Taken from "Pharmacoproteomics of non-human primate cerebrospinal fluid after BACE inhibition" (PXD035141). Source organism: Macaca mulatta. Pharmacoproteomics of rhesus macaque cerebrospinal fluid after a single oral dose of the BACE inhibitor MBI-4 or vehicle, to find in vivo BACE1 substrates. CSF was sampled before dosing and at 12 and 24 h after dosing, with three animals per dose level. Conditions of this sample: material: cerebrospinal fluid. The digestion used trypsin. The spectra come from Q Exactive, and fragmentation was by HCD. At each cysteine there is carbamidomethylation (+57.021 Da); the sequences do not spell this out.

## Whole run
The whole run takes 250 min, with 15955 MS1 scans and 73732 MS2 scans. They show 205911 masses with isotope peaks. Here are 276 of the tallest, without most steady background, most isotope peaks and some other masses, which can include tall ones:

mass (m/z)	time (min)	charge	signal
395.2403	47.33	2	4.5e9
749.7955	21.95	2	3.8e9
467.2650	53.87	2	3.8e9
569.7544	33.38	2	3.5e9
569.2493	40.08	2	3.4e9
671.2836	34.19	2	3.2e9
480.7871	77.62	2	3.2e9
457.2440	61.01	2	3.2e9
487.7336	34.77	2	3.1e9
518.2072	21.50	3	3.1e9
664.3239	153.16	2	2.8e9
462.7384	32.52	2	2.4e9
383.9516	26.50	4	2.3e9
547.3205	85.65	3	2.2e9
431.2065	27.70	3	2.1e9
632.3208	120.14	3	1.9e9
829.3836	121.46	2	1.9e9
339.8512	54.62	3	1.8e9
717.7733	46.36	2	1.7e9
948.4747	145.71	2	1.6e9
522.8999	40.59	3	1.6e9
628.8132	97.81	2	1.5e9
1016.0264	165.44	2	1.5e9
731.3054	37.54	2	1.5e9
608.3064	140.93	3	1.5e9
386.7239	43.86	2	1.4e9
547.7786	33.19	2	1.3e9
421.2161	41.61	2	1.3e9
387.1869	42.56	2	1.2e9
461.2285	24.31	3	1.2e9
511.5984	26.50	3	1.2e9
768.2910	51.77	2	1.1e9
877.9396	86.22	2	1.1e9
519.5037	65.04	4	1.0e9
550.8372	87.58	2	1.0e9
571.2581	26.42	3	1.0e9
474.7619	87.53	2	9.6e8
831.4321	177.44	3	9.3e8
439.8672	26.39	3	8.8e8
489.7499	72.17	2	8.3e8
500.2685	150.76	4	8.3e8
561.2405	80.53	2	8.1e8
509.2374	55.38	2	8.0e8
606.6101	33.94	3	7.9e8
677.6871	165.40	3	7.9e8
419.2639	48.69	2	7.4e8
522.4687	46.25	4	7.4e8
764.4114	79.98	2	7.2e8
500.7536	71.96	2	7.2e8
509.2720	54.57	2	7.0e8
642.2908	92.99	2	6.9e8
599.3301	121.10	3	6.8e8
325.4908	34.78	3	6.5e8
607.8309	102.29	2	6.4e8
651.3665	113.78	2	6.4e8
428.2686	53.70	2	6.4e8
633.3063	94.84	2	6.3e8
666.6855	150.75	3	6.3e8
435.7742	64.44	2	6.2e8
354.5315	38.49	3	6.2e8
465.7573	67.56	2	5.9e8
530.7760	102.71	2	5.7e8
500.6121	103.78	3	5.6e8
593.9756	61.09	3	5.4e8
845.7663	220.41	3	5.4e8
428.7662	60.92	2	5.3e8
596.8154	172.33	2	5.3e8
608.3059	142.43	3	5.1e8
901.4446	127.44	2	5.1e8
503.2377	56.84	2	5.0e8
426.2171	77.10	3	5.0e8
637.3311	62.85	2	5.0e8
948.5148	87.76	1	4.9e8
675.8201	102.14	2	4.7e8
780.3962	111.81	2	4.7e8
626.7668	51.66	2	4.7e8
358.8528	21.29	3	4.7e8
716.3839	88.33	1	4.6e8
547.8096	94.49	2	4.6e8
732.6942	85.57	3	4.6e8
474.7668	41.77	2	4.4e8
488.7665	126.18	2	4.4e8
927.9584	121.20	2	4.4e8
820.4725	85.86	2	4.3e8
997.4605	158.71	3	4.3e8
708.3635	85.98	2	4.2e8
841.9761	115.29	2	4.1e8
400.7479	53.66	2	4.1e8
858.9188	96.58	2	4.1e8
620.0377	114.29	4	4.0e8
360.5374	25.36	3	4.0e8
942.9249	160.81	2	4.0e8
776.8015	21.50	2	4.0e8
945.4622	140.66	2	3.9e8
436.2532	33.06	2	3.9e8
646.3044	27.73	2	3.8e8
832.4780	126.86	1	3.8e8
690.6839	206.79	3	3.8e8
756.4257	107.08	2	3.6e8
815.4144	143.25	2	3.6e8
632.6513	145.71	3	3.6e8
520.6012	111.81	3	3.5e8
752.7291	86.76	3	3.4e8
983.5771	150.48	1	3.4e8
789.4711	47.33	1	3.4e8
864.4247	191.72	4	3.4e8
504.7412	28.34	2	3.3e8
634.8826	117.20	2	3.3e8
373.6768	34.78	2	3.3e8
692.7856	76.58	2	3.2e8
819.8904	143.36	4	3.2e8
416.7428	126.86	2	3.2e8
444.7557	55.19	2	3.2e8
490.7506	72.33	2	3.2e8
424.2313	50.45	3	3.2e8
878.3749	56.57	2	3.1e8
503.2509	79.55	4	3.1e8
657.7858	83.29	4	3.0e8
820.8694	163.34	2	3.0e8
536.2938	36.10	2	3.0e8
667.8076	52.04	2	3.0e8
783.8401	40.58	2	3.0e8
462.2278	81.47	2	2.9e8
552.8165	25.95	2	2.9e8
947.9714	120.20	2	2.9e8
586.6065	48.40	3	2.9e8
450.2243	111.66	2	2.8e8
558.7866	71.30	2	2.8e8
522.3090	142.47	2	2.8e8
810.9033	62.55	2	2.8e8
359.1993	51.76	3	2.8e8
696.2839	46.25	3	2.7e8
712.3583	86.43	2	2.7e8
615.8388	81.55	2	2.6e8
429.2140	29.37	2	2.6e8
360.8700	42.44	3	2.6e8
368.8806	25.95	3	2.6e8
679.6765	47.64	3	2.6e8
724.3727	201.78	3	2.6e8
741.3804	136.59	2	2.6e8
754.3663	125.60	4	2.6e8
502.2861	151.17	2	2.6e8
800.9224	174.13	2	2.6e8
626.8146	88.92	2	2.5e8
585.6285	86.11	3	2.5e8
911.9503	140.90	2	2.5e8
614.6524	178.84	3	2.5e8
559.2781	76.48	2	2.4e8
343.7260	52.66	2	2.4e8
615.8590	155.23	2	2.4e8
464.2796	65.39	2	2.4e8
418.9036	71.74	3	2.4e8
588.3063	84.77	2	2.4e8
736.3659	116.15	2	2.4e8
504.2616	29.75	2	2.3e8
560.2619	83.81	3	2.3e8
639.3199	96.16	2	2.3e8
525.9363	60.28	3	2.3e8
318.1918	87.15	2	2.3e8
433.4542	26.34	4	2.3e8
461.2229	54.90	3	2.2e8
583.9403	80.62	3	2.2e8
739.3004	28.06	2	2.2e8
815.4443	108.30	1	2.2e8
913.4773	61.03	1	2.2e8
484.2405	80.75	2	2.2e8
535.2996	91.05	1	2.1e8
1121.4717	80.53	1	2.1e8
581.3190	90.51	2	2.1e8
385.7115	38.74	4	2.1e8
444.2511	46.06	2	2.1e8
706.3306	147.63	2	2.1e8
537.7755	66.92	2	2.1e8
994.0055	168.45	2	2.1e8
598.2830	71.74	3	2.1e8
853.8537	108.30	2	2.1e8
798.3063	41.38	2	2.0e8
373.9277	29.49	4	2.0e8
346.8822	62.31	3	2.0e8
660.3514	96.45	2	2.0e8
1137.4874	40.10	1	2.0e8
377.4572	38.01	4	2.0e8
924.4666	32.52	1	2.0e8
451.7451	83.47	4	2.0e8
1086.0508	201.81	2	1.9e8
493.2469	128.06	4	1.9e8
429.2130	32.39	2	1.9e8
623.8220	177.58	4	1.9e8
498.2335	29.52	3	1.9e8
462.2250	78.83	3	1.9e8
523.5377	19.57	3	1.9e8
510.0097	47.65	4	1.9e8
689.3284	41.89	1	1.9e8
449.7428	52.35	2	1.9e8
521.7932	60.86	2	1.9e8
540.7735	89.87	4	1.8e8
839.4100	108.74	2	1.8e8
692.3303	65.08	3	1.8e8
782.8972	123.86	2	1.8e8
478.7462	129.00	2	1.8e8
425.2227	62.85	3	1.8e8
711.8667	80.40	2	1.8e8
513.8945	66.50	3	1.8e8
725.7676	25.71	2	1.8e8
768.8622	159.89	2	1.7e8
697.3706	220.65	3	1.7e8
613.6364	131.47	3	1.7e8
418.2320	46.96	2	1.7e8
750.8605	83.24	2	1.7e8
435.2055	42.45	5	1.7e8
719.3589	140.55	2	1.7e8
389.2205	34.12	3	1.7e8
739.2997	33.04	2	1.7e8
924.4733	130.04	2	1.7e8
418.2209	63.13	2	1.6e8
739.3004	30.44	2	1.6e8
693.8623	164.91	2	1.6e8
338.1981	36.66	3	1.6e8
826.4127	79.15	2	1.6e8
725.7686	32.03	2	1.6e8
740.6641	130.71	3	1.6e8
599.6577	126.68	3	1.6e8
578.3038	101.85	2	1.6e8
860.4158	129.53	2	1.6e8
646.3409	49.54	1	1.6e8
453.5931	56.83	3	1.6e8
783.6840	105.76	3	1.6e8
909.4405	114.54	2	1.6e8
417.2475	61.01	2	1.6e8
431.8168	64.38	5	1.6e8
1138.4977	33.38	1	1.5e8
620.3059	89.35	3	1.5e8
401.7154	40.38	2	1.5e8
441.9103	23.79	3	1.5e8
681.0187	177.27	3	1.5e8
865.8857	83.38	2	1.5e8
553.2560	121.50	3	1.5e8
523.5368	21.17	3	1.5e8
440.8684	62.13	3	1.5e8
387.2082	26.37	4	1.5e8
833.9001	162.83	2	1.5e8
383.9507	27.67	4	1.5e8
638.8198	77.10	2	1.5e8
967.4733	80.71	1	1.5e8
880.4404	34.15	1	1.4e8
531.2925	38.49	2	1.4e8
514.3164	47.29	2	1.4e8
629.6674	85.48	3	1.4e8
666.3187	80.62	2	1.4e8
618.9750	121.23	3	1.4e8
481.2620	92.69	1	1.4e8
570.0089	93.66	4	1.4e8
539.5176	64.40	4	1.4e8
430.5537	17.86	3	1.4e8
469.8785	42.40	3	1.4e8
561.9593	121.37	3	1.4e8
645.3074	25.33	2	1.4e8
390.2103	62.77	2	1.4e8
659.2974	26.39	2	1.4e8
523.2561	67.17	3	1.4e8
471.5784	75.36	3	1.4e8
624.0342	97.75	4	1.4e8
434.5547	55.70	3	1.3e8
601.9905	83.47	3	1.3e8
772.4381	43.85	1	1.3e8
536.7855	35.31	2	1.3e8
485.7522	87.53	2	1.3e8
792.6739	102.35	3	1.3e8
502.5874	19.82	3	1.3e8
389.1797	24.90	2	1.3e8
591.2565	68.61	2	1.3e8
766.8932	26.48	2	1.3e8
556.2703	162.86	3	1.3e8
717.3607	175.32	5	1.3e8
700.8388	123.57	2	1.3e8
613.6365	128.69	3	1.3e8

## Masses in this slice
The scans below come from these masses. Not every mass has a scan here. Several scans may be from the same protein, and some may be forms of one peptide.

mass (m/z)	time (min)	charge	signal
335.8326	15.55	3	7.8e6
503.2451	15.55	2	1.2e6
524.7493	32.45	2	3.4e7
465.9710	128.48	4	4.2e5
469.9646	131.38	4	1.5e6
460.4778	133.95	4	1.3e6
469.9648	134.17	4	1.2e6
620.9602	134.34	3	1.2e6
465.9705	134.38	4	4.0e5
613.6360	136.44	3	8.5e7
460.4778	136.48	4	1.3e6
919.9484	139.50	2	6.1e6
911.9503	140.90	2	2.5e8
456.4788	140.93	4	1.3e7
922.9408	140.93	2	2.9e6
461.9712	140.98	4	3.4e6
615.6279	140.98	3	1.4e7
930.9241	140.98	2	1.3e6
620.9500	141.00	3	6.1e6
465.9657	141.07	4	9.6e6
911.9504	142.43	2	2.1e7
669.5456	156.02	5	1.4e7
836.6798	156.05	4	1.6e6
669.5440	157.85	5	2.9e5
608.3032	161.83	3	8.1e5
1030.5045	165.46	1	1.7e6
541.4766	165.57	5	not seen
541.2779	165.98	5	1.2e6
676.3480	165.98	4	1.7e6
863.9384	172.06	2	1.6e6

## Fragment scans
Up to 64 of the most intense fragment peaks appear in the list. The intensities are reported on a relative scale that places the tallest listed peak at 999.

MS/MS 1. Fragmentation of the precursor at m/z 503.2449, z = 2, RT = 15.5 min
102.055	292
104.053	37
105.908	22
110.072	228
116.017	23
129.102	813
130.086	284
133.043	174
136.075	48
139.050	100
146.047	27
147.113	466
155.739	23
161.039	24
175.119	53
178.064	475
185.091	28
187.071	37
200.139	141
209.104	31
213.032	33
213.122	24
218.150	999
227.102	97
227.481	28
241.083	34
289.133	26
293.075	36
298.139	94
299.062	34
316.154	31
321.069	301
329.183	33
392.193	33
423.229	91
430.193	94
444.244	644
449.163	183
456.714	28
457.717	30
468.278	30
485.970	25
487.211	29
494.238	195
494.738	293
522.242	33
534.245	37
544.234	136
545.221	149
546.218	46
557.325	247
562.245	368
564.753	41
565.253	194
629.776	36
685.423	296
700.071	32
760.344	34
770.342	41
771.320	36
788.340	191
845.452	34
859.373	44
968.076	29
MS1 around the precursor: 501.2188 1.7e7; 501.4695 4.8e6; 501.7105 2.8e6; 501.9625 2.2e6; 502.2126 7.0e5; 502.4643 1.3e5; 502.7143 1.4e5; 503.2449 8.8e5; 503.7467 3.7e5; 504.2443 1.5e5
Fragment assignments: y1 +K 147.113; y2 +A 218.150; y4 +PE 444.244; y5 +L 557.325; y6 +K 685.423; y7 +C 845.452; y7 2+ 423.229; b2 +CC 321.069; b3 +K 449.163; b4 +L 562.245; b6 +PE 788.340; b7 +A 859.373; b7 2+ 430.193; y1-H2O 129.102; y1-NH3 130.086; y2-H2O 200.139; y3-H2O 329.183; b4-H2O 544.234; b4-NH3 545.221; b6-NH3 771.320; a1 133.043; a2 293.075; a6 760.344; p-H2O 2+ 494.238; p-NH3 2+ 494.738; int(PE) 227.102; int(CK) 289.133; int(PEA) 298.139; int(KLPE) 468.278; imm. E 102.055
Top hit: CCKLPEAK - 99%
From: Albumin (ALB, Q28522)

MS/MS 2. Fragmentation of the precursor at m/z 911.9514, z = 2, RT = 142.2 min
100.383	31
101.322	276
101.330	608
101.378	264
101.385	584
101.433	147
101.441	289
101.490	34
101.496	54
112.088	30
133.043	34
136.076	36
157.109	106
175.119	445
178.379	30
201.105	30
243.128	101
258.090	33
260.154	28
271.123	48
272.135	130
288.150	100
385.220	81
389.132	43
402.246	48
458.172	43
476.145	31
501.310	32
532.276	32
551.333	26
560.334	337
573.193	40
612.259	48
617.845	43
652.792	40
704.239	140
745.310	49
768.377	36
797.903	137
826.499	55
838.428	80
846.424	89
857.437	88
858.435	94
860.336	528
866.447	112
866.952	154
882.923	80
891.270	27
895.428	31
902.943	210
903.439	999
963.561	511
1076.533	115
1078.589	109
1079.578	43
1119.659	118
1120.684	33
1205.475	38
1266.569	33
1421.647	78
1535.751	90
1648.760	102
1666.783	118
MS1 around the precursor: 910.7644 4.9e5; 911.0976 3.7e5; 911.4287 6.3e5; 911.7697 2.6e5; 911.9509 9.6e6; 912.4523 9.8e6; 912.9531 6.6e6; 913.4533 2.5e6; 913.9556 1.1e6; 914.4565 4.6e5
Fragment assignments: y1 +R 175.119; y3 +LN 402.246; y4 +V 501.310; y8 963.561; y9 +D 1078.589; y13 1535.751; y13 2+ 768.377; y14 +M 1666.783; b2 +RM 288.150; b6 745.310; b7 +D 860.336; b10 2+ +YLS 612.259; b12 +VV 1421.647; b14 +LN 1648.760; y1-H2O 157.109; y2-NH3 272.135; y3-NH3 385.220; b2-NH3 271.123; b11-H2O 2+ 652.792; a2 260.154; p-H2O 2+ 902.943; p-NH3 2+ 903.439; int(PC) 258.090; int(MPC) 389.132; int(PCAE) 458.172; int(CAED) 476.145; int(PCAED) 573.193; imm. R-NH3 112.088; imm. C(cam) 133.043; imm. Y 136.076
Top hit: RMPCAEDYLSVVLNR - 99%
From: Albumin (ALB, Q28522)

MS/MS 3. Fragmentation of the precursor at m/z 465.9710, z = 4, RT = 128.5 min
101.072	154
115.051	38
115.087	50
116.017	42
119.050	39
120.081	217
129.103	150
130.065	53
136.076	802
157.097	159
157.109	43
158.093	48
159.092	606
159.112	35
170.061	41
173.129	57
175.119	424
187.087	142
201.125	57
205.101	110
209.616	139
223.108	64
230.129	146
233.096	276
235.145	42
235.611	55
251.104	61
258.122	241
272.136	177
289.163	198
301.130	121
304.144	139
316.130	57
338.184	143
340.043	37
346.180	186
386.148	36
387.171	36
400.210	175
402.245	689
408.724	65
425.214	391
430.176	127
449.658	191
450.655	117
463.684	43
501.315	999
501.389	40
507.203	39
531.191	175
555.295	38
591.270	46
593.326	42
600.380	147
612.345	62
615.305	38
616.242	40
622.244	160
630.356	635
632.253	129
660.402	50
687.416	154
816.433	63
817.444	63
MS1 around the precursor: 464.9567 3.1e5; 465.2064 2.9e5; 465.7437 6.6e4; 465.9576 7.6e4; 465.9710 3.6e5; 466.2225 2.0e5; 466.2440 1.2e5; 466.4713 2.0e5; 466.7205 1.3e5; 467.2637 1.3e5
Relative to scan 2, the neutral mass is about 37.97 Da heavier. Shared peaks include scan 2's y1, y3 and y4.
Fragment assignments: y1 +R 175.119; y2 +N 289.163; y3 +L 402.245; y4 +V 501.315; y5 +V 600.380; y6 +S 687.416; y10 2+ 615.305; b2 +RM[Oxidation] 304.144; b5 +PCA 632.253; b7 2+ +E[Cation:Na]D 449.658; b8 2+ +Y 531.191; y1-H2O 157.109; y1-NH3 158.093; y2-NH3 272.136; b10-H2O 2+ 622.244; int(LS-CO) 173.129; int(LS) 201.125; imm. Y 136.076
Top hit: RM[Oxidation]PCAEDYLSVVLNR, carrying a sodium ion in place of a proton (+21.982 Da) at an undetermined site - 90%
From: Albumin (ALB, Q28522)

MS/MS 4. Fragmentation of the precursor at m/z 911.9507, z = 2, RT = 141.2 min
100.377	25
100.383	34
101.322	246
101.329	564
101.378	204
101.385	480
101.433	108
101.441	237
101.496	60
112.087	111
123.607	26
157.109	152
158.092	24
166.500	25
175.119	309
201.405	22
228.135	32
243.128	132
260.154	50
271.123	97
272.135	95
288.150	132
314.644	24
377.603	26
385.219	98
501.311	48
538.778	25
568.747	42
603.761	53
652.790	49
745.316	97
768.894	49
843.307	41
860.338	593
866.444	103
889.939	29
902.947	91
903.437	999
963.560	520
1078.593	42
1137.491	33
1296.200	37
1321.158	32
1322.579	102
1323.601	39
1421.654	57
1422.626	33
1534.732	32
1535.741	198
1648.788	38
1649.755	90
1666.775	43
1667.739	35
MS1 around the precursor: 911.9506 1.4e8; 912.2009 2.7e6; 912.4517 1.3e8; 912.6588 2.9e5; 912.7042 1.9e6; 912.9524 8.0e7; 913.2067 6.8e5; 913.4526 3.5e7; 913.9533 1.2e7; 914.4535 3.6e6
Same precursor as scan 2. The peaks in common include scan 2's b12, b14, y1, y4, y8, y9, y13 and y14.
Fragment assignments: y1 +R 175.119; y4 +VLN 501.311; y8 963.560; y9 +D 1078.593; y13 1535.741; y14 +M 1666.775; b2 +RM 288.150; b6 745.316; b7 +D 860.338; b9 2+ +YL 568.747; b11 +SV 1322.579; b12 +V 1421.654; b13 +L 1534.732; b14 +N 1648.788; y1-H2O 157.109; y1-NH3 158.092; y2-NH3 272.135; y3-NH3 385.219; y14-NH3 1649.755; b2-NH3 271.123; b7-NH3 843.307; b10-NH3 2+ 603.761; b11-H2O 2+ 652.790; a2 260.154; p-H2O 2+ 902.947; p-NH3 2+ 903.437; int(LN) 228.135; imm. R-NH3 112.087
Top hit: RMPCAEDYLSVVLNR - 99%
From: Albumin (ALB, Q28522)

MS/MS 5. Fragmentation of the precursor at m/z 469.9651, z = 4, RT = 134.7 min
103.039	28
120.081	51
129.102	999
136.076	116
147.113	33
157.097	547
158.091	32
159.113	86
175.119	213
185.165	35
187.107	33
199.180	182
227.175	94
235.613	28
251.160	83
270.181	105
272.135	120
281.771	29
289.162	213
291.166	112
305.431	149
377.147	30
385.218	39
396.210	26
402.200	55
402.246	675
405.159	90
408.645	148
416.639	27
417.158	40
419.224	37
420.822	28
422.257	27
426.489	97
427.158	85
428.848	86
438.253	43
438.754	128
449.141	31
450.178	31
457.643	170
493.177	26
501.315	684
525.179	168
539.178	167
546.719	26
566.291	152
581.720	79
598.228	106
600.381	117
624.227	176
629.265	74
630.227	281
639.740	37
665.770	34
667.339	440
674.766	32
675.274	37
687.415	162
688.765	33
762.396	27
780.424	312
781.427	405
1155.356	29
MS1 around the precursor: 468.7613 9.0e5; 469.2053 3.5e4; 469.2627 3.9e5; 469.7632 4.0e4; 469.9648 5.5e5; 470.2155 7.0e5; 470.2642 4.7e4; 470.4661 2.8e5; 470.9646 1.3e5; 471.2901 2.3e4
Compared with scan 3, the neutral mass is about 15.98 Da heavier. Recurring here: scan 3's y1, y2, y3, y4, y5 and y6. Moved by the same mass, divided by the ion's charge: scan 3's b7 2+ to 457.643, b8 2+ to 539.178.
Fragment assignments: y1 +R 175.119; y2 +N 289.162; y3 +L 402.246; y4 +V 501.315; y4 2+ 251.160; y5 +V 600.381; y6 +S 687.415; b7 2+ 457.643; b8 2+ +Y 539.178; b11 2+ +LSV 688.765; y1-NH3 158.091; y2-NH3 272.135; y3-NH3 385.218; b10-H2O 2+ 630.227; imm. Y 136.076
Top hit: RM[Oxidation]PCAEDYLSVVLNR, carrying a calcium ion in place of two protons (+37.947 Da) at an undetermined site - 80%; or RMP[Oxidation]CAEDYLSVVLNR, carrying a calcium ion in place of two protons (+37.947 Da) at an undetermined site - 10%
The fragments leave the site open.
From: Albumin (ALB, Q28522)

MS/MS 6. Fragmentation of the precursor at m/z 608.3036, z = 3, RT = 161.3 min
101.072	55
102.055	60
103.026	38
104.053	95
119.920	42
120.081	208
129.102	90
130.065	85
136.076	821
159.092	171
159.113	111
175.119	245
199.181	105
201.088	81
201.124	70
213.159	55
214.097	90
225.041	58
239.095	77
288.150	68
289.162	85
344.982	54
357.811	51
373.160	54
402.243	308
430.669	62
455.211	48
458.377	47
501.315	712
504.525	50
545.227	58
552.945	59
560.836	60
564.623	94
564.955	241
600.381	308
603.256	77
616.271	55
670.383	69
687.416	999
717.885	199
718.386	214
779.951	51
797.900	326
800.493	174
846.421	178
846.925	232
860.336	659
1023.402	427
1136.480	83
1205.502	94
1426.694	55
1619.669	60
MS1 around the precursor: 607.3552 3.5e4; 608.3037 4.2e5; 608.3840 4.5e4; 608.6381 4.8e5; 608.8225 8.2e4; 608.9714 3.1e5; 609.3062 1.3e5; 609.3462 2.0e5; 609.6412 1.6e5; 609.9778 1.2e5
The same neutral mass as scan 2, in a different charge state, but 19 min later. The peaks in common include that scan's b2, b7, y1, y3 and y4.
Fragment assignments: y1 +R 175.119; y2 +N 289.162; y3 +L 402.243; y4 +V 501.315; y5 +V 600.381; y6 +S 687.416; y7 +L 800.493; b2 +RM 288.150; b4 +PC 545.227; b5 +A 616.271; b6 2+ +E 373.160; b7 +D 860.336; b7 2+ 430.669; b8 +Y 1023.402; b9 +L 1136.480; y6-NH3 670.383; b10-H2O 1205.502; b10-H2O 2+ 603.256; int(AE) 201.088; int(LS) 201.124; int(VL) 213.159; imm. E 102.055; imm. M 104.053; imm. Y 136.076
Top hit: RMPCAEDYLSVVLNR - 99%
From: Albumin (ALB, Q28522)

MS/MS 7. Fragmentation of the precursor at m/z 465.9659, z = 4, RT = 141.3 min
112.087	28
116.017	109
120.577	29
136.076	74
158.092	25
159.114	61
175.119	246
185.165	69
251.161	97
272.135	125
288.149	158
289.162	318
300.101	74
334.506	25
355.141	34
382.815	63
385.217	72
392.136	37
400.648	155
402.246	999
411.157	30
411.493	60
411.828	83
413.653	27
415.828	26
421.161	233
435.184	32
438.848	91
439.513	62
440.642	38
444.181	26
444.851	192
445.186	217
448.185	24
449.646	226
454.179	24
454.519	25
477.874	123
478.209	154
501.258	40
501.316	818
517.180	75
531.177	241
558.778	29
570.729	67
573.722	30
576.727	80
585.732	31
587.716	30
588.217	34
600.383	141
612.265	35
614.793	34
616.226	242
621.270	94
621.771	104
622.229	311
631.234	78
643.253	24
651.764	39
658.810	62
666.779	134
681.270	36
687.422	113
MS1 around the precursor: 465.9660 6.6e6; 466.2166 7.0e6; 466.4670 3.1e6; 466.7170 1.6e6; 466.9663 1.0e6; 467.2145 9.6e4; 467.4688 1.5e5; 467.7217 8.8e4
Compared with scan 6, this peptide measures about 37.95 Da heavier. The peaks in common include that scan's b2, y1, y2, y3, y4, y5 and y6. Moved by the same mass, divided by the ion's charge: scan 6's b7 2+ to 449.646.
Fragment assignments: y1 +R 175.119; y2 +N 289.162; y3 +L 402.246; y4 +V 501.316; y4 2+ 251.161; y5 +V 600.383; y6 +S 687.422; y9 2+ +D[Cation:Ca]YL 558.778; y11 2+ +AE 658.810; b2 +RM 288.149; b7 2+ 449.646; b8 2+ +Y 531.177; b9 2+ +L 587.716; b10 2+ +S 631.234; y1-NH3 158.092; y2-NH3 272.135; y3-NH3 385.217; b7-H2O 2+ 440.642; b10-H2O 2+ 622.229; imm. R-NH3 112.087; imm. Y 136.076; b9 2+ isotope 588.217
Top hit: RMPCAEDYLSVVLNR with a calcium ion in place of two protons (+37.947 Da); the site is not settled - 90%
From: Albumin (ALB, Q28522)

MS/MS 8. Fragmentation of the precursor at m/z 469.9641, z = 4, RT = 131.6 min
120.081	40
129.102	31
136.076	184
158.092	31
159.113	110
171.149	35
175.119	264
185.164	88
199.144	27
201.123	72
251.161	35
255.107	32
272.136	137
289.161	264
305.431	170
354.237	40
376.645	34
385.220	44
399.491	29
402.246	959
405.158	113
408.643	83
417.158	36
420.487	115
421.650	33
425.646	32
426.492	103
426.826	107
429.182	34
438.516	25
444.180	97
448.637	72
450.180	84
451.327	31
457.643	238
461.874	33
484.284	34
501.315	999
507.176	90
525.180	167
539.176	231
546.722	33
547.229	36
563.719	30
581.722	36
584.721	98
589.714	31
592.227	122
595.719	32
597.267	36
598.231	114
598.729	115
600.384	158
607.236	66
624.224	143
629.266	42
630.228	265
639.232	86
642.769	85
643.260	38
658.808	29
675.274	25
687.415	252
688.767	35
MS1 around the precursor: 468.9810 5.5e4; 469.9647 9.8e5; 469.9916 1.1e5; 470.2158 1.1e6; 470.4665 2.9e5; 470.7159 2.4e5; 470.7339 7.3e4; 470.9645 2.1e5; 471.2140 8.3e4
Compared with scan 7, this peptide measures about 15.99 Da heavier. The peaks in common include that scan's y1, y2, y3, y4, y4 2+, y5, y6 and y11 2+. Shifted by that mass, divided by the ion's charge: that scan's b7 2+ to 457.643, b8 2+ to 539.176, b9 2+ to 595.719, b10 2+ to 639.232.
Fragment assignments: y1 +R 175.119; y2 +N 289.161; y3 +L 402.246; y4 +V 501.315; y4 2+ 251.161; y5 +V 600.384; y6 +S 687.415; y11 2+ 658.808; b7 2+ 457.643; b8 2+ +Y 539.176; b9 2+ +L 595.719; b10 2+ +S 639.232; b11 2+ +V 688.767; y1-NH3 158.092; y2-NH3 272.136; y3-NH3 385.220; y4-NH3 484.284; b7-H2O 2+ 448.637; b10-H2O 2+ 630.228; int(VV-CO) 171.149; int(VV) 199.144; int(LS) 201.123; imm. Y 136.076
Top hit: RM[Oxidation]PCAEDYLSVVLNR with a calcium ion in place of two protons (+37.947 Da) (unlocalised) - 80%; or RMP[Oxidation]CAEDYLSVVLNR plus a calcium ion in place of two protons (+37.947 Da), site not determined - 10%
The fragments leave the site open.
From: Albumin (ALB, Q28522)

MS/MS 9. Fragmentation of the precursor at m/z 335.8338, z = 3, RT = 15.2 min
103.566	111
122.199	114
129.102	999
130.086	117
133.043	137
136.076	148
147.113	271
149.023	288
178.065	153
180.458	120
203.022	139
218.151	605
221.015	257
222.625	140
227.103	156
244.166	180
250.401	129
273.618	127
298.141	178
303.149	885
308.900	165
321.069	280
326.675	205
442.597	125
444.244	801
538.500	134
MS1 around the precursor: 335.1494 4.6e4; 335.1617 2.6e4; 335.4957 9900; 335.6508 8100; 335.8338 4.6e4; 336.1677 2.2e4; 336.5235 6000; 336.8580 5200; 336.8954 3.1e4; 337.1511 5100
Same neutral mass as scan 1, in a different charge state and at about the same time. The peaks in common include that scan's b2, y1, y2 and y4.
Fragment assignments: y1 +K 147.113; y2 +A 218.151; y4 +PE 444.244; y4 2+ 222.625; b2 +CC 321.069; y1-H2O 129.102; y1-NH3 130.086; a1 133.043; int(PEA) 298.141
Top hit: CCKLPEAK - 98%
From: Albumin (ALB, Q28522)

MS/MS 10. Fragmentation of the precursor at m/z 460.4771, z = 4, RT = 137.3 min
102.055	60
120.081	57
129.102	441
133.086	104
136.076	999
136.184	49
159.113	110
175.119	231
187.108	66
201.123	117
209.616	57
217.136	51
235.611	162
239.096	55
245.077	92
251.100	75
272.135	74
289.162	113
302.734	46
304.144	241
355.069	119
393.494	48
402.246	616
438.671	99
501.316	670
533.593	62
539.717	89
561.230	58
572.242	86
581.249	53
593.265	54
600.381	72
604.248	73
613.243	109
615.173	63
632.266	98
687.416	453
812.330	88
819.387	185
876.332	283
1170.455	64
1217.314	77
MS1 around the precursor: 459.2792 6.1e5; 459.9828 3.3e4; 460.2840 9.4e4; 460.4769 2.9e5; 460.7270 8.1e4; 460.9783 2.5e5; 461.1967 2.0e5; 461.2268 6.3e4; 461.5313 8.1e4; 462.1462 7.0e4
Against scan 6, the neutral mass is about 15.99 Da heavier. The peaks in common include scan 6's y1, y2, y3, y4, y5 and y6. Shifted by that mass, divided by the ion's charge: scan 6's b2 to 304.144, b4 to 561.230, b5 to 632.266, b7 to 876.332, b7 2+ to 438.671.
Fragment assignments: y1 +R 175.119; y2 +N 289.162; y3 +L 402.246; y4 +V 501.316; y5 +V 600.381; y6 +S 687.416; b2 +RM[Oxidation] 304.144; b4 +PC 561.230; b5 +A 632.266; b7 +ED 876.332; b7 2+ 438.671; y2-NH3 272.135; b7-CH4SO 812.330; int(SV-CO) 159.113; int(SV) 187.108; int(LS) 201.123; int(ED) 245.077; imm. E 102.055; imm. Y 136.076
Top hit: RM[Oxidation]PCAEDYLSVVLNR - 99%
From: Albumin (ALB, Q28522)

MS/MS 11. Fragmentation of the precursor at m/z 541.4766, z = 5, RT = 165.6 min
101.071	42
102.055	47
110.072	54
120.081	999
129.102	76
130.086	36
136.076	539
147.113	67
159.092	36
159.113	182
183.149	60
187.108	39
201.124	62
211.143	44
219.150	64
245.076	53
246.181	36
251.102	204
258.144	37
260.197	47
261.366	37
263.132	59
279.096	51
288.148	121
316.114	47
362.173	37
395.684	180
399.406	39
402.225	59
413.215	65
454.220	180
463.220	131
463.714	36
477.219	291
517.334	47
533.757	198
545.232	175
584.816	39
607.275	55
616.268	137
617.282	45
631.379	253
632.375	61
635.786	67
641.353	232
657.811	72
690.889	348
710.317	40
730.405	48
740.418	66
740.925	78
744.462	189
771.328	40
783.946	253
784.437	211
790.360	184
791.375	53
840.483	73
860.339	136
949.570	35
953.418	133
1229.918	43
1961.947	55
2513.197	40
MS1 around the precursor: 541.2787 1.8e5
Fragment assignments: y1 +K 147.113; y3 +HE 413.215; y9 2+ 584.816; y10 2+ +L 641.353; y11 2+ +V 690.889; y12 2+ +V 740.418; y13 2+ +S 783.946; y14 2+ +L 840.483; b2 +RM 288.148; b4 +PC 545.232; b5 +A 616.268; b7 +ED 860.339; y1-H2O 129.102; y1-NH3 130.086; y2-H2O 258.144; int(AED) 316.114; imm. E 102.055; imm. H 110.072; imm. Y 136.076; y12 2+ isotope 740.925
Top hit: RMPCAEDYLSVVLNRLCVLHEK with an M+1 precursor - 99%
From: Albumin (ALB, Q28522)

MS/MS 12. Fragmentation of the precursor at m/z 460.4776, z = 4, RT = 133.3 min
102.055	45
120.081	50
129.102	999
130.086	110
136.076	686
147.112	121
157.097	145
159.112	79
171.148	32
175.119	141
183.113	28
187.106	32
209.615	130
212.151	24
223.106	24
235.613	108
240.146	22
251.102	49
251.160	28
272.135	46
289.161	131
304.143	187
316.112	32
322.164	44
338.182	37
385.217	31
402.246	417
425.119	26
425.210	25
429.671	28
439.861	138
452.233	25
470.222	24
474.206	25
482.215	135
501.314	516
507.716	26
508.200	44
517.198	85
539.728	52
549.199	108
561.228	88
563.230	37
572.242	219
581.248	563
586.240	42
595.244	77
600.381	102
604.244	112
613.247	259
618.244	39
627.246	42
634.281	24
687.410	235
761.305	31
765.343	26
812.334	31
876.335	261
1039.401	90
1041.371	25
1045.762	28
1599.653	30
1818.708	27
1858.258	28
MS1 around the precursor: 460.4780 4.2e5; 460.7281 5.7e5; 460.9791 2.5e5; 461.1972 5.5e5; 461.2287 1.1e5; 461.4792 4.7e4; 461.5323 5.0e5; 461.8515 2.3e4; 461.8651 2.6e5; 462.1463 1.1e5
The same precursor as scan 10, but 4 min earlier. Recurring here: that scan's b4, b7, y1, y2, y3, y4, y5 and y6.
Fragment assignments: y1 +R 175.119; y2 +N 289.161; y3 +L 402.246; y4 +V 501.314; y4 2+ 251.160; y5 +V 600.381; y6 +S 687.410; b2 +RM[Oxidation] 304.143; b4 +PC 561.228; b6 +AE 761.305; b7 +D 876.335; b8 +Y 1039.401; y2-NH3 272.135; y3-NH3 385.217; b2-CH4SO 240.146; b7-CH4SO 812.334; int(SV-CO) 159.112; int(SV) 187.106; int(AED) 316.112; imm. E 102.055; imm. Y 136.076
Top hit: RM[Oxidation]PCAEDYLSVVLNR - 99%
From: Albumin (ALB, Q28522)

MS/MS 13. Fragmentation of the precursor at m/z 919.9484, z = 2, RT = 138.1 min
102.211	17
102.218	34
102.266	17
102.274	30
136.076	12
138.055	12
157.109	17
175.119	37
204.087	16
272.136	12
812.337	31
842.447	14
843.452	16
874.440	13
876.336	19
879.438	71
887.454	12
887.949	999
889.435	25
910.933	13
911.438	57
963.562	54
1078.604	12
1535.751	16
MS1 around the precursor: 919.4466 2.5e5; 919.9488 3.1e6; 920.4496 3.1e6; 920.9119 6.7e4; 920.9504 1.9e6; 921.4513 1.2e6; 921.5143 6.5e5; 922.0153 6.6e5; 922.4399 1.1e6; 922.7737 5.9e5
Against scan 2, this peptide measures about 15.99 Da heavier. Recurring here: that scan's y1, y8 and y13. Shifted by that mass: scan 2's b7 to 876.336.
Fragment assignments: y1 +R 175.119; y8 963.562; y13 1535.751; b7 876.336; y1-H2O 157.109; y2-NH3 272.136; b7-CH4SO 812.337; p-CH4SO 2+ 887.949; p-NH3 2+ 911.438; imm. Y 136.076
Top hit: RM[Oxidation]PCAEDYLSVVLNR - 90%
From: Albumin (ALB, Q28522)

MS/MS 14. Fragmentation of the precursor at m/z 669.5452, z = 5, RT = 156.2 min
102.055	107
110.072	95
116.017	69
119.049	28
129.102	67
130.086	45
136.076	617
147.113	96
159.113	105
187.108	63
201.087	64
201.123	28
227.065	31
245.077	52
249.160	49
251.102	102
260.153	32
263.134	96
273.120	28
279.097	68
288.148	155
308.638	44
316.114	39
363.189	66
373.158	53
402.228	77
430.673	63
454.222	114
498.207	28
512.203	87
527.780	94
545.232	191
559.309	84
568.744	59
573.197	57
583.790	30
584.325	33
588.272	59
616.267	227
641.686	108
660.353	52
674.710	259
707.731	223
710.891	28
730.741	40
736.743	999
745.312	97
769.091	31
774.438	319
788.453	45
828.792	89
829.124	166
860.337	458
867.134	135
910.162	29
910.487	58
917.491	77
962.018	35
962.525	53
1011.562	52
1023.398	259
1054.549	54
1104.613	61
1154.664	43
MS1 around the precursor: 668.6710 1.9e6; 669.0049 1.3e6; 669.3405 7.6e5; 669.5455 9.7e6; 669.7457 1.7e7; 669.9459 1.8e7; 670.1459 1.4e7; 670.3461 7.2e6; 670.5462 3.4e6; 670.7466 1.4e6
Against scan 6, this peptide measures about 1520.80 Da heavier. Recurring here: scan 6's b2, b4, b5, b6 2+, b7, b7 2+ and b8.
Fragment assignments: y1 +K 147.113; y3 +SE 363.189; y5 +PV 559.309; y6 +T 660.353; y7 +K 788.453; y8 +E 917.491; y9 +H 1054.549; y9 2+ 527.780; y10 2+ +L 584.325; y16 2+ 962.018; y16 3+ 641.686; y17 2+ +V 1011.562; y17 3+ 674.710; y18 3+ +V 707.731; y19 2+ +S 1104.613; y19 3+ 736.743; y20 3+ +L 774.438; y21 3+ +Y 828.792; y22 3+ +D 867.134; b2 +RM 288.148; b4 +PC 545.232; b4 2+ 273.120; b5 +A 616.267; b5 2+ 308.638; b6 +E 745.312; b6 2+ 373.158; b7 +D 860.337; b7 2+ 430.673; b8 +Y 1023.398; b8 2+ 512.203; b9 2+ +L 568.744; y1-H2O 129.102; y1-NH3 130.086; a2 260.153; a5 588.272; int(SV-CO) 159.113; int(SV) 187.108; int(AE) 201.087; int(LS) 201.123; int(ED-H2O) 227.065; int(ED) 245.077; int(DY-CO) 251.102; int(DY) 279.097; int(AED) 316.114; int(PCAED) 573.197; imm. E 102.055; imm. H 110.072; imm. Y 136.076; y21 3+ isotope 829.124; y16 2+ isotope 962.525
Top hit: RMPCAEDYLSVVLNRLCVLHEKTPVSEK - 99%
From: Albumin (ALB, Q28522)

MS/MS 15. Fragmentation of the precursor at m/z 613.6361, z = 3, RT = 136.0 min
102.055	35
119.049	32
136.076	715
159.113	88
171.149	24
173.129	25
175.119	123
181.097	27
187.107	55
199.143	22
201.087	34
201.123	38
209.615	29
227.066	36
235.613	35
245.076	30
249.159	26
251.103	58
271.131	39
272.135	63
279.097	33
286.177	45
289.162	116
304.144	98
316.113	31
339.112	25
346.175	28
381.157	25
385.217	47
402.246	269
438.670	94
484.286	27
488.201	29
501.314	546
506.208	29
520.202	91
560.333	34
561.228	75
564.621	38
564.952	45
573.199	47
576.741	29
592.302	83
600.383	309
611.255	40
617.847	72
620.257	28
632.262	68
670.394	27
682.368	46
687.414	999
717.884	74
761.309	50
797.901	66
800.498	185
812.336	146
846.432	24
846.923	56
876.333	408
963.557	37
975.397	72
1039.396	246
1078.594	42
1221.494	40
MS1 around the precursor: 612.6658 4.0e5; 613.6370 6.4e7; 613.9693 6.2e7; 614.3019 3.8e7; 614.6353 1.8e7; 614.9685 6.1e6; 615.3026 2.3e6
The same neutral mass as scan 13, at another charge, but 2 min earlier. Recurring here: that scan's b7, y1 and y8.
Fragment assignments: y1 +R 175.119; y2 +N 289.162; y3 +L 402.246; y4 +V 501.314; y5 +V 600.383; y6 +S 687.414; y7 +L 800.498; y8 +Y 963.557; y9 +D 1078.594; b2 +RM[Oxidation] 304.144; b4 +PC 561.228; b5 +A 632.262; b6 +E 761.309; b6 2+ 381.157; b7 +D 876.333; b7 2+ 438.670; b8 +Y 1039.396; b8 2+ 520.202; b9 2+ +L 576.741; b10 2+ +S 620.257; y2-NH3 272.135; y3-NH3 385.217; y4-NH3 484.286; y6-NH3 670.394; b7-CH4SO 812.336; b8-CH4SO 975.397; b10-H2O 1221.494; b10-H2O 2+ 611.255; p-CH4SO 3+ 592.302; int(SV-CO) 159.113; int(VV-CO) 171.149; int(LS-CO) 173.129; int(SV) 187.107; int(VV) 199.143; int(AE) 201.087; int(LS) 201.123; int(ED-H2O) 227.066; int(ED) 245.076; int(DY-CO) 251.103; int(DY) 279.097; int(SVV) 286.177; int(AED) 316.113; int(PCAED) 573.199; imm. E 102.055; imm. Y 136.076
Top hit: RM[Oxidation]PCAEDYLSVVLNR - 99%
From: Albumin (ALB, Q28522)

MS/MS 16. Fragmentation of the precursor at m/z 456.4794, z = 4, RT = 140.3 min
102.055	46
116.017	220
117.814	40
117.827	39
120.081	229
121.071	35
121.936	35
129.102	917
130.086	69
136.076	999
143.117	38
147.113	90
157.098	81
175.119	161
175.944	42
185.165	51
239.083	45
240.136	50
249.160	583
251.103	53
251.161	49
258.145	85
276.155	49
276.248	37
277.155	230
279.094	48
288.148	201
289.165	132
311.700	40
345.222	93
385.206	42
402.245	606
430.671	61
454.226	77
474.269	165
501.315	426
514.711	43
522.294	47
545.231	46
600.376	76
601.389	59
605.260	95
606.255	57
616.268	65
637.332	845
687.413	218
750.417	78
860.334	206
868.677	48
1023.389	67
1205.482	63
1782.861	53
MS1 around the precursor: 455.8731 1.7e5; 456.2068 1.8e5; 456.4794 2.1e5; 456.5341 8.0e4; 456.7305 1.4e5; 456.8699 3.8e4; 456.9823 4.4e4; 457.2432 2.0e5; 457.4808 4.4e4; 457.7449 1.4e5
The same neutral mass as scan 2, at another charge, but 2 min earlier. The peaks in common include that scan's b2, b7, y1, y3 and y4.
Fragment assignments: y1 +R 175.119; y2 +N 289.165; y3 +L 402.245; y4 +V 501.315; y4 2+ 251.161; y5 +V 600.376; y6 +S 687.413; b2 +RM 288.148; b3 +P 385.206; b4 +C 545.231; b5 +A 616.268; b7 +ED 860.334; b7 2+ 430.671; b8 +Y 1023.389; int(YL-CO) 249.160; int(YL) 277.155; imm. E 102.055; imm. Y 136.076
Top hit: RMPCAEDYLSVVLNR - 99%
From: Albumin (ALB, Q28522)

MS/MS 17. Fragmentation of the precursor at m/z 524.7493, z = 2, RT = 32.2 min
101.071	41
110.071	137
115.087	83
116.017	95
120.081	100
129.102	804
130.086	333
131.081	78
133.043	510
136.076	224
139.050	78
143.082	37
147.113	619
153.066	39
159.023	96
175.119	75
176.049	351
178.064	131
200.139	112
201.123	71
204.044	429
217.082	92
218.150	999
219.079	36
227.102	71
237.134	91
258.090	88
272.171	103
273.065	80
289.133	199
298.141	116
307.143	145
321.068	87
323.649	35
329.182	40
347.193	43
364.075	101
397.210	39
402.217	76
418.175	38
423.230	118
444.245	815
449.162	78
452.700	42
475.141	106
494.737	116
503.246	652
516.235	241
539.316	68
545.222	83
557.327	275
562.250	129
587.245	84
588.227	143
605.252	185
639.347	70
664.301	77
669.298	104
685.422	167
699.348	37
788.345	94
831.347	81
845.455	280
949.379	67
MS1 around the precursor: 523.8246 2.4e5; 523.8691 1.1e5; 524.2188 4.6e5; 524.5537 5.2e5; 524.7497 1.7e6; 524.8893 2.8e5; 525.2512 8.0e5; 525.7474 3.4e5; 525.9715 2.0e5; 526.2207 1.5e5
Compared with scan 9, this peptide measures about 43.00 Da heavier. Shared peaks include that scan's y1, y2 and y4. Shifted by that mass: scan 9's b2 to 364.075.
Fragment assignments: y1 +K 147.113; y2 +A 218.150; y3 +E 347.193; y4 +P 444.245; y5 +L 557.327; y6 +K 685.422; y7 +C 845.455; y7 2+ 423.230; b1 +[Carbamyl]-C 204.044; b2 +C 364.075; b4 +KL 605.252; b6 +PE 831.347; y1-H2O 129.102; y1-NH3 130.086; y2-H2O 200.139; y2-NH3 201.123; y3-H2O 329.182; y5-H2O 539.316; b3-NH3 475.141; b4-H2O 587.245; b4-NH3 588.227; a1 176.049; p-NH3 2+ 516.235; int(PE) 227.102; int(CK) 289.133; int(PEA) 298.141; int(CKL) 402.217; imm. C(cam) 133.043
Top hit: [Carbamyl]-CCKLPEAK - 90%
From: Albumin (ALB, Q28522)

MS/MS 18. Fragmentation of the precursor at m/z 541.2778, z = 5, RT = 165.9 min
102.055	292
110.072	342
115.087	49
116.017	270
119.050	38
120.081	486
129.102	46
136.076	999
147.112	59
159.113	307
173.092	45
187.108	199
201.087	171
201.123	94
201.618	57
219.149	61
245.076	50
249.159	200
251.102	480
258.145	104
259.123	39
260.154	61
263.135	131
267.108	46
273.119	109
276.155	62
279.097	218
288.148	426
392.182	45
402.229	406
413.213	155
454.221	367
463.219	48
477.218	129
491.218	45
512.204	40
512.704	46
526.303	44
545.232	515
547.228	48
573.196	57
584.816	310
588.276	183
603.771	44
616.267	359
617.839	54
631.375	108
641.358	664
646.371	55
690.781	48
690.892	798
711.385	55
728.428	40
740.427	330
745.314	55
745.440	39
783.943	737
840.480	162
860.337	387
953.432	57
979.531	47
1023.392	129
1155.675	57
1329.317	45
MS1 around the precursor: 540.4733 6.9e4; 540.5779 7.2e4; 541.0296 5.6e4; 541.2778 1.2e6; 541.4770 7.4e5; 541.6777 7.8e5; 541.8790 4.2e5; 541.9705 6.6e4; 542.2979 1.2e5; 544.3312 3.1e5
Relative to scan 14, the neutral mass is about 641.34 Da lighter. Recurring here: that scan's b2, b4, b4 2+, b5, b6, b7, b8 2+ and y1. Shifted by that mass, divided by the ion's charge: scan 14's y8 to 276.155 (y2 here), y9 to 413.213 (y3 here), y16 2+ to 641.358 (y10 2+ here), y17 2+ to 690.892 (y11 2+ here), y19 2+ to 783.943 (y13 2+ here).
Fragment assignments: y1 +K 147.112; y2 +E 276.155; y3 +H 413.213; y4 +L 526.303; y9 2+ 584.816; y10 2+ +L 641.358; y11 2+ +V 690.892; y12 2+ +V 740.427; y13 2+ +S 783.943; y14 2+ +L 840.480; y16 2+ +DY 979.531; b2 +RM 288.148; b4 +PC 545.232; b4 2+ 273.119; b5 +A 616.267; b6 +E 745.314; b7 +D 860.337; b8 2+ +Y 512.204; y1-H2O 129.102; y2-H2O 258.145; a2 260.154; a5 588.276; int(SV-CO) 159.113; int(AE-CO) 173.092; int(SV) 187.108; int(AE) 201.087; int(LS) 201.123; int(ED) 245.076; int(DY-CO) 251.102; int(HE) 267.108; int(DY) 279.097; int(DYL) 392.182; int(PCAED) 573.196; imm. E 102.055; imm. H 110.072; imm. Y 136.076; b8 2+ isotope 512.704
Top hit: RMPCAEDYLSVVLNRLCVLHEK - 99%
From: Albumin (ALB, Q28522)

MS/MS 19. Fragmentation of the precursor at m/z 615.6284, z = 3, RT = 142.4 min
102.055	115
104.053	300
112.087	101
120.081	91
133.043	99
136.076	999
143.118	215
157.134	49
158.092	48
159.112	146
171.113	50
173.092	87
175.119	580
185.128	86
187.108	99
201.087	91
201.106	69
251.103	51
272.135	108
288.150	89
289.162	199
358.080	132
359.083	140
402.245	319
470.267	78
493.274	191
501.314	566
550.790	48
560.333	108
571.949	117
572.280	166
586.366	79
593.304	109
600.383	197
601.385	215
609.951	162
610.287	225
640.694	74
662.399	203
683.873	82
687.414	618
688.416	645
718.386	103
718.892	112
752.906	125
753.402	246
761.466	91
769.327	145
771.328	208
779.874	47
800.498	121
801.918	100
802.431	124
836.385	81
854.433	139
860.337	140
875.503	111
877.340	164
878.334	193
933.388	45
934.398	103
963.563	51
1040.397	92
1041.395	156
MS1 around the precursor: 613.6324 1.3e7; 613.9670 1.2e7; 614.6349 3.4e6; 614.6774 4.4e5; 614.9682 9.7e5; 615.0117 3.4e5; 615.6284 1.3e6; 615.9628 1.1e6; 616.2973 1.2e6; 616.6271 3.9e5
Relative to scan 3, the neutral mass is about 15.99 Da lighter. Shared peaks include that scan's y1, y2, y3, y4, y5 and y6. Shifted by that mass: scan 3's b2 to 288.150.
Fragment assignments: y1 +R 175.119; y2 +N 289.162; y3 +L 402.245; y4 +V 501.314; y5 +V 600.383; y6 +S 687.414; y7 +L 800.498; y8 +Y 963.563; y9 2+ +D[Cation:Na] 550.790; b2 +RM 288.150; y1-NH3 158.092; y2-NH3 272.135; y14-NH3 2+ 836.385; p-NH3 3+ 609.951; int(SV-CO) 159.112; int(AE-CO) 173.092; int(SV) 187.108; int(AE) 201.087; imm. E 102.055; imm. M 104.053; imm. R-NH3 112.087; imm. C(cam) 133.043; imm. Y 136.076; p-NH3 3+ isotope 610.287
Top hit: RMPCAEDYLSVVLNR with a sodium ion in place of a proton (+21.982 Da) (unlocalised) - 90%
From: Albumin (ALB, Q28522)

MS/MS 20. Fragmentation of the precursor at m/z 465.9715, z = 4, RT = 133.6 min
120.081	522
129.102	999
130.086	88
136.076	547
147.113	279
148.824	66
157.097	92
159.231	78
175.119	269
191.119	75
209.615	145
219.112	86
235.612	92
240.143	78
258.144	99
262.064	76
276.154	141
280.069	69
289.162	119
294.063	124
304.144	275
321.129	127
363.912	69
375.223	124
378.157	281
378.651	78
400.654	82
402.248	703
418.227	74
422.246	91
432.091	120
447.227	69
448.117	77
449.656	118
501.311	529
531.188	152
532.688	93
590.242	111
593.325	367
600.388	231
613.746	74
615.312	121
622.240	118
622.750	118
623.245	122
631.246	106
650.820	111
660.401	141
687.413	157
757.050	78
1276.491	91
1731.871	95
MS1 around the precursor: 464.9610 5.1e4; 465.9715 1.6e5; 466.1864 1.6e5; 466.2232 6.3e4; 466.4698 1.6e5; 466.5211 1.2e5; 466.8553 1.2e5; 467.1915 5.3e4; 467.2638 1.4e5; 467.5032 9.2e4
Same precursor as scan 3, but 5 min later. Recurring here: that scan's b8 2+, y1, y2, y3, y4, y5, y6 and y10 2+.
Fragment assignments: y1 +R 175.119; y2 +N 289.162; y3 +L 402.248; y4 +V 501.311; y5 +V 600.388; y6 +S 687.413; y10 2+ 615.312; y11 2+ +A 650.820; b2 +RM[Oxidation] 304.144; b7 2+ 449.656; b8 2+ +Y 531.188; b10 2+ +LS 631.246; b2-CH4SO 240.143; b10-H2O 2+ 622.240; b10-NH3 2+ 622.750; a2 276.154; imm. Y 136.076
Top hit: RM[Oxidation]PCAEDYLSVVLNR plus a sodium ion in place of a proton (+21.982 Da), site not determined - 90%
From: Albumin (ALB, Q28522)

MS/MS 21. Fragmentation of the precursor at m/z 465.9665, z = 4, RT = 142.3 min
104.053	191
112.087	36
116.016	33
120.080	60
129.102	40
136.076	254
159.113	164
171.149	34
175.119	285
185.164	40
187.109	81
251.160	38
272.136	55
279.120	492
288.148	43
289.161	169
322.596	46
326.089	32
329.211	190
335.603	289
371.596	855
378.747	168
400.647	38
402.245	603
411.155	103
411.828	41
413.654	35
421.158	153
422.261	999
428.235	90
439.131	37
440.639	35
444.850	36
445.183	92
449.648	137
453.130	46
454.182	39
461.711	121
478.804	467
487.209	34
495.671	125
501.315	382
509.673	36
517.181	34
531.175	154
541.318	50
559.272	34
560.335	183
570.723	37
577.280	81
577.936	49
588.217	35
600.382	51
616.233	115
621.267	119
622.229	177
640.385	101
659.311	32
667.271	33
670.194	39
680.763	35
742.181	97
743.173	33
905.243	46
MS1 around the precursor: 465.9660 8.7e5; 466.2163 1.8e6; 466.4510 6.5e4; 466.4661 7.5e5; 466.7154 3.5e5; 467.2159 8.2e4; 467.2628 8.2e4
Fragment assignments: -
Top hit: unidentified

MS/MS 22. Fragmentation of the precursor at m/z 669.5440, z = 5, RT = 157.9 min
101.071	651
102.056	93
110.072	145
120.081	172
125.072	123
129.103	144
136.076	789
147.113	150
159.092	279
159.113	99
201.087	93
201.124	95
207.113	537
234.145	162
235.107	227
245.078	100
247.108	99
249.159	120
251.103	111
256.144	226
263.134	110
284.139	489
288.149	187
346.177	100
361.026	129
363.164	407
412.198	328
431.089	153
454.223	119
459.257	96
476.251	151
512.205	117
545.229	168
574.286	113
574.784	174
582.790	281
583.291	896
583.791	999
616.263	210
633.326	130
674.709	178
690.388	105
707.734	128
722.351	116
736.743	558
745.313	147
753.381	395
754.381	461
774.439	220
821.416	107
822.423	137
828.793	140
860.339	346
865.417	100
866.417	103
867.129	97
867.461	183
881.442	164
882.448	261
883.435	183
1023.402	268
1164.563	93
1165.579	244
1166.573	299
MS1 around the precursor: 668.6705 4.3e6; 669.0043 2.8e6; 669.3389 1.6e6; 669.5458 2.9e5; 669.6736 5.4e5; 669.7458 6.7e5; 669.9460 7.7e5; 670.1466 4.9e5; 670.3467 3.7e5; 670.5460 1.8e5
The same precursor as scan 14, but 2 min later. The peaks in common include that scan's b8 2+, y1, y17 3+, y18 3+, y19 3+, y20 3+, y21 3+ and y22 3+.
Fragment assignments: y1 +K 147.113; y12 3+ 476.251; y17 3+ 674.709; y18 3+ +V 707.734; y19 3+ +S 736.743; y20 3+ +L 774.439; y21 3+ +Y 828.793; y22 3+ +D 867.129; b2 +RM 288.149; b4 +PC 545.229; b5 +A 616.263; b6 +E 745.313; b7 +D 860.339; b8 +Y 1023.402; b8 2+ 512.205; y1-H2O 129.103; imm. E 102.056; imm. H 110.072; imm. Y 136.076; y22 3+ isotope 867.461
Top hit: RMPCAEDYLSVVLNRLCVLHEKTPVSEK - 90%
From: Albumin (ALB, Q28522)

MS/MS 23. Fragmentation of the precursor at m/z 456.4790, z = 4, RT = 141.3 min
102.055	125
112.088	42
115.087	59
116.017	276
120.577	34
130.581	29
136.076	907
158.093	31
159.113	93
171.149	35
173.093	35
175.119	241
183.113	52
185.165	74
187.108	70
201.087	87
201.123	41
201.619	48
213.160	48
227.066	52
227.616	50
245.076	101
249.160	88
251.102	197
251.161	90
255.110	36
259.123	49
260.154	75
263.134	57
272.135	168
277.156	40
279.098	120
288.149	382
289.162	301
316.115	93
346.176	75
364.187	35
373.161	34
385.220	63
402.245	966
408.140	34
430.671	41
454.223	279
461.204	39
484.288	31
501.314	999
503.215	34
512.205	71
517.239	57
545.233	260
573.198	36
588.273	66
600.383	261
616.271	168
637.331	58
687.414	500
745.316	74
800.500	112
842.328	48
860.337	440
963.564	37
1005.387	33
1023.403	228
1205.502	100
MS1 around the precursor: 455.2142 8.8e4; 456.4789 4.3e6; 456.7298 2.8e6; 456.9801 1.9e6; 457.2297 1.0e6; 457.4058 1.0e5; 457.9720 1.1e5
Same neutral mass as scan 4, at another charge and at about the same time. Recurring here: scan 4's b2, b6, b7, y1, y4 and y8.
Fragment assignments: y1 +R 175.119; y2 +N 289.162; y3 +L 402.245; y4 +V 501.314; y4 2+ 251.161; y5 +V 600.383; y6 +S 687.414; y7 +L 800.500; y8 +Y 963.564; b2 +RM 288.149; b4 +PC 545.233; b5 +A 616.271; b6 +E 745.316; b6 2+ 373.161; b7 +D 860.337; b7 2+ 430.671; b8 +Y 1023.403; b8 2+ 512.205; y1-NH3 158.093; y2-NH3 272.135; y3-NH3 385.220; y4-NH3 484.288; b7-H2O 842.328; b8-H2O 1005.387; b10-H2O 1205.502; a2 260.154; a4 517.239; a5 588.273; int(SV-CO) 159.113; int(AE-CO) 173.093; int(LS-H2O) 183.113; int(VL-CO) 185.165; int(SV) 187.108; int(AE) 201.087; int(LS) 201.123; int(VL) 213.160; int(ED-H2O) 227.066; int(ED) 245.076; int(YL-CO) 249.160; int(DY-CO) 251.102; int(YL) 277.156; int(DY) 279.098; int(AED) 316.115; int(YLS-H2O) 346.176; int(YLS) 364.187; int(EDY) 408.140; int(PCAED) 573.198; imm. E 102.055; imm. R-NH3 112.088; imm. Y 136.076
Top hit: RMPCAEDYLSVVLNR - 99%
From: Albumin (ALB, Q28522)

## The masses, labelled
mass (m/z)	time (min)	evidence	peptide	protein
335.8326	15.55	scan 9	CCKLPEAK	ALB
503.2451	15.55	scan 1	CCKLPEAK	ALB
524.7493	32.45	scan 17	[Carbamyl]-CCKLPEAK	ALB
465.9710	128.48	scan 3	RM[Oxidation]PCAEDYLSVVLNR + a sodium ion in place of a proton (+21.982 Da) (site open)	ALB
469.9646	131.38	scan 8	RM[Oxidation]PCAEDYLSVVLNR plus a calcium ion in place of two protons (+37.947 Da), site not determined (site uncertain)	ALB
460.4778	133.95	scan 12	RM[Oxidation]PCAEDYLSVVLNR	ALB
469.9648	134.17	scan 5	RM[Oxidation]PCAEDYLSVVLNR, carrying a calcium ion in place of two protons (+37.947 Da) at an undetermined site (site uncertain)	ALB
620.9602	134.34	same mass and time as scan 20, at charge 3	RM[Oxidation]PCAEDYLSVVLNR and a sodium ion in place of a proton (+21.982 Da), position not fixed by the fragments	ALB
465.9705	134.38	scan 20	RM[Oxidation]PCAEDYLSVVLNR, carrying a sodium ion in place of a proton (+21.982 Da) at an undetermined site	ALB
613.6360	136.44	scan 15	RM[Oxidation]PCAEDYLSVVLNR	ALB
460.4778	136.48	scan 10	RM[Oxidation]PCAEDYLSVVLNR	ALB
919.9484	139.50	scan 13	RM[Oxidation]PCAEDYLSVVLNR	ALB
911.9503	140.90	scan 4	RMPCAEDYLSVVLNR	ALB
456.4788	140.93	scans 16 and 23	RMPCAEDYLSVVLNR	ALB
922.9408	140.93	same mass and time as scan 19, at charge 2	RMPCAEDYLSVVLNR plus a sodium ion in place of a proton (+21.982 Da), site not determined	ALB
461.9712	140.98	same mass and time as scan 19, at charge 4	RMPCAEDYLSVVLNR + a sodium ion in place of a proton (+21.982 Da) (site open)	ALB
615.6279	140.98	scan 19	RMPCAEDYLSVVLNR plus a sodium ion in place of a proton (+21.982 Da), site not determined	ALB
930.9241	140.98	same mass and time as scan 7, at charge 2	RMPCAEDYLSVVLNR, carrying a calcium ion in place of two protons (+37.947 Da) at an undetermined site	ALB
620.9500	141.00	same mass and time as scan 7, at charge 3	RMPCAEDYLSVVLNR + a calcium ion in place of two protons (+37.947 Da) (site open)	ALB
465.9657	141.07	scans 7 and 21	RMPCAEDYLSVVLNR plus a calcium ion in place of two protons (+37.947 Da), site not determined	ALB
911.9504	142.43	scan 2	RMPCAEDYLSVVLNR	ALB
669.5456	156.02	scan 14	RMPCAEDYLSVVLNRLCVLHEKTPVSEK	ALB
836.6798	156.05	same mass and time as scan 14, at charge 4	RMPCAEDYLSVVLNRLCVLHEKTPVSEK	ALB
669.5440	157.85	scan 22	RMPCAEDYLSVVLNRLCVLHEKTPVSEK	ALB
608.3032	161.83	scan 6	RMPCAEDYLSVVLNR	ALB
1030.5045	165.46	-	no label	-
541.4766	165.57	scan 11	RMPCAEDYLSVVLNRLCVLHEK with an M+1 precursor	ALB
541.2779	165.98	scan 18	RMPCAEDYLSVVLNRLCVLHEK	ALB
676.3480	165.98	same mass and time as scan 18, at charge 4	RMPCAEDYLSVVLNRLCVLHEK	ALB
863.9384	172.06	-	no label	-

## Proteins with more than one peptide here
- Scans 1, 2, 3, 4, 5, 6, 7, 8, 9, 10, 11, 12, 13, 14, 15, 16, 17, 18, 19, 20, 22 and 23: 4 peptides of Albumin (ALB, Q28522). These scans cover residues 453-488 of its 600 residues.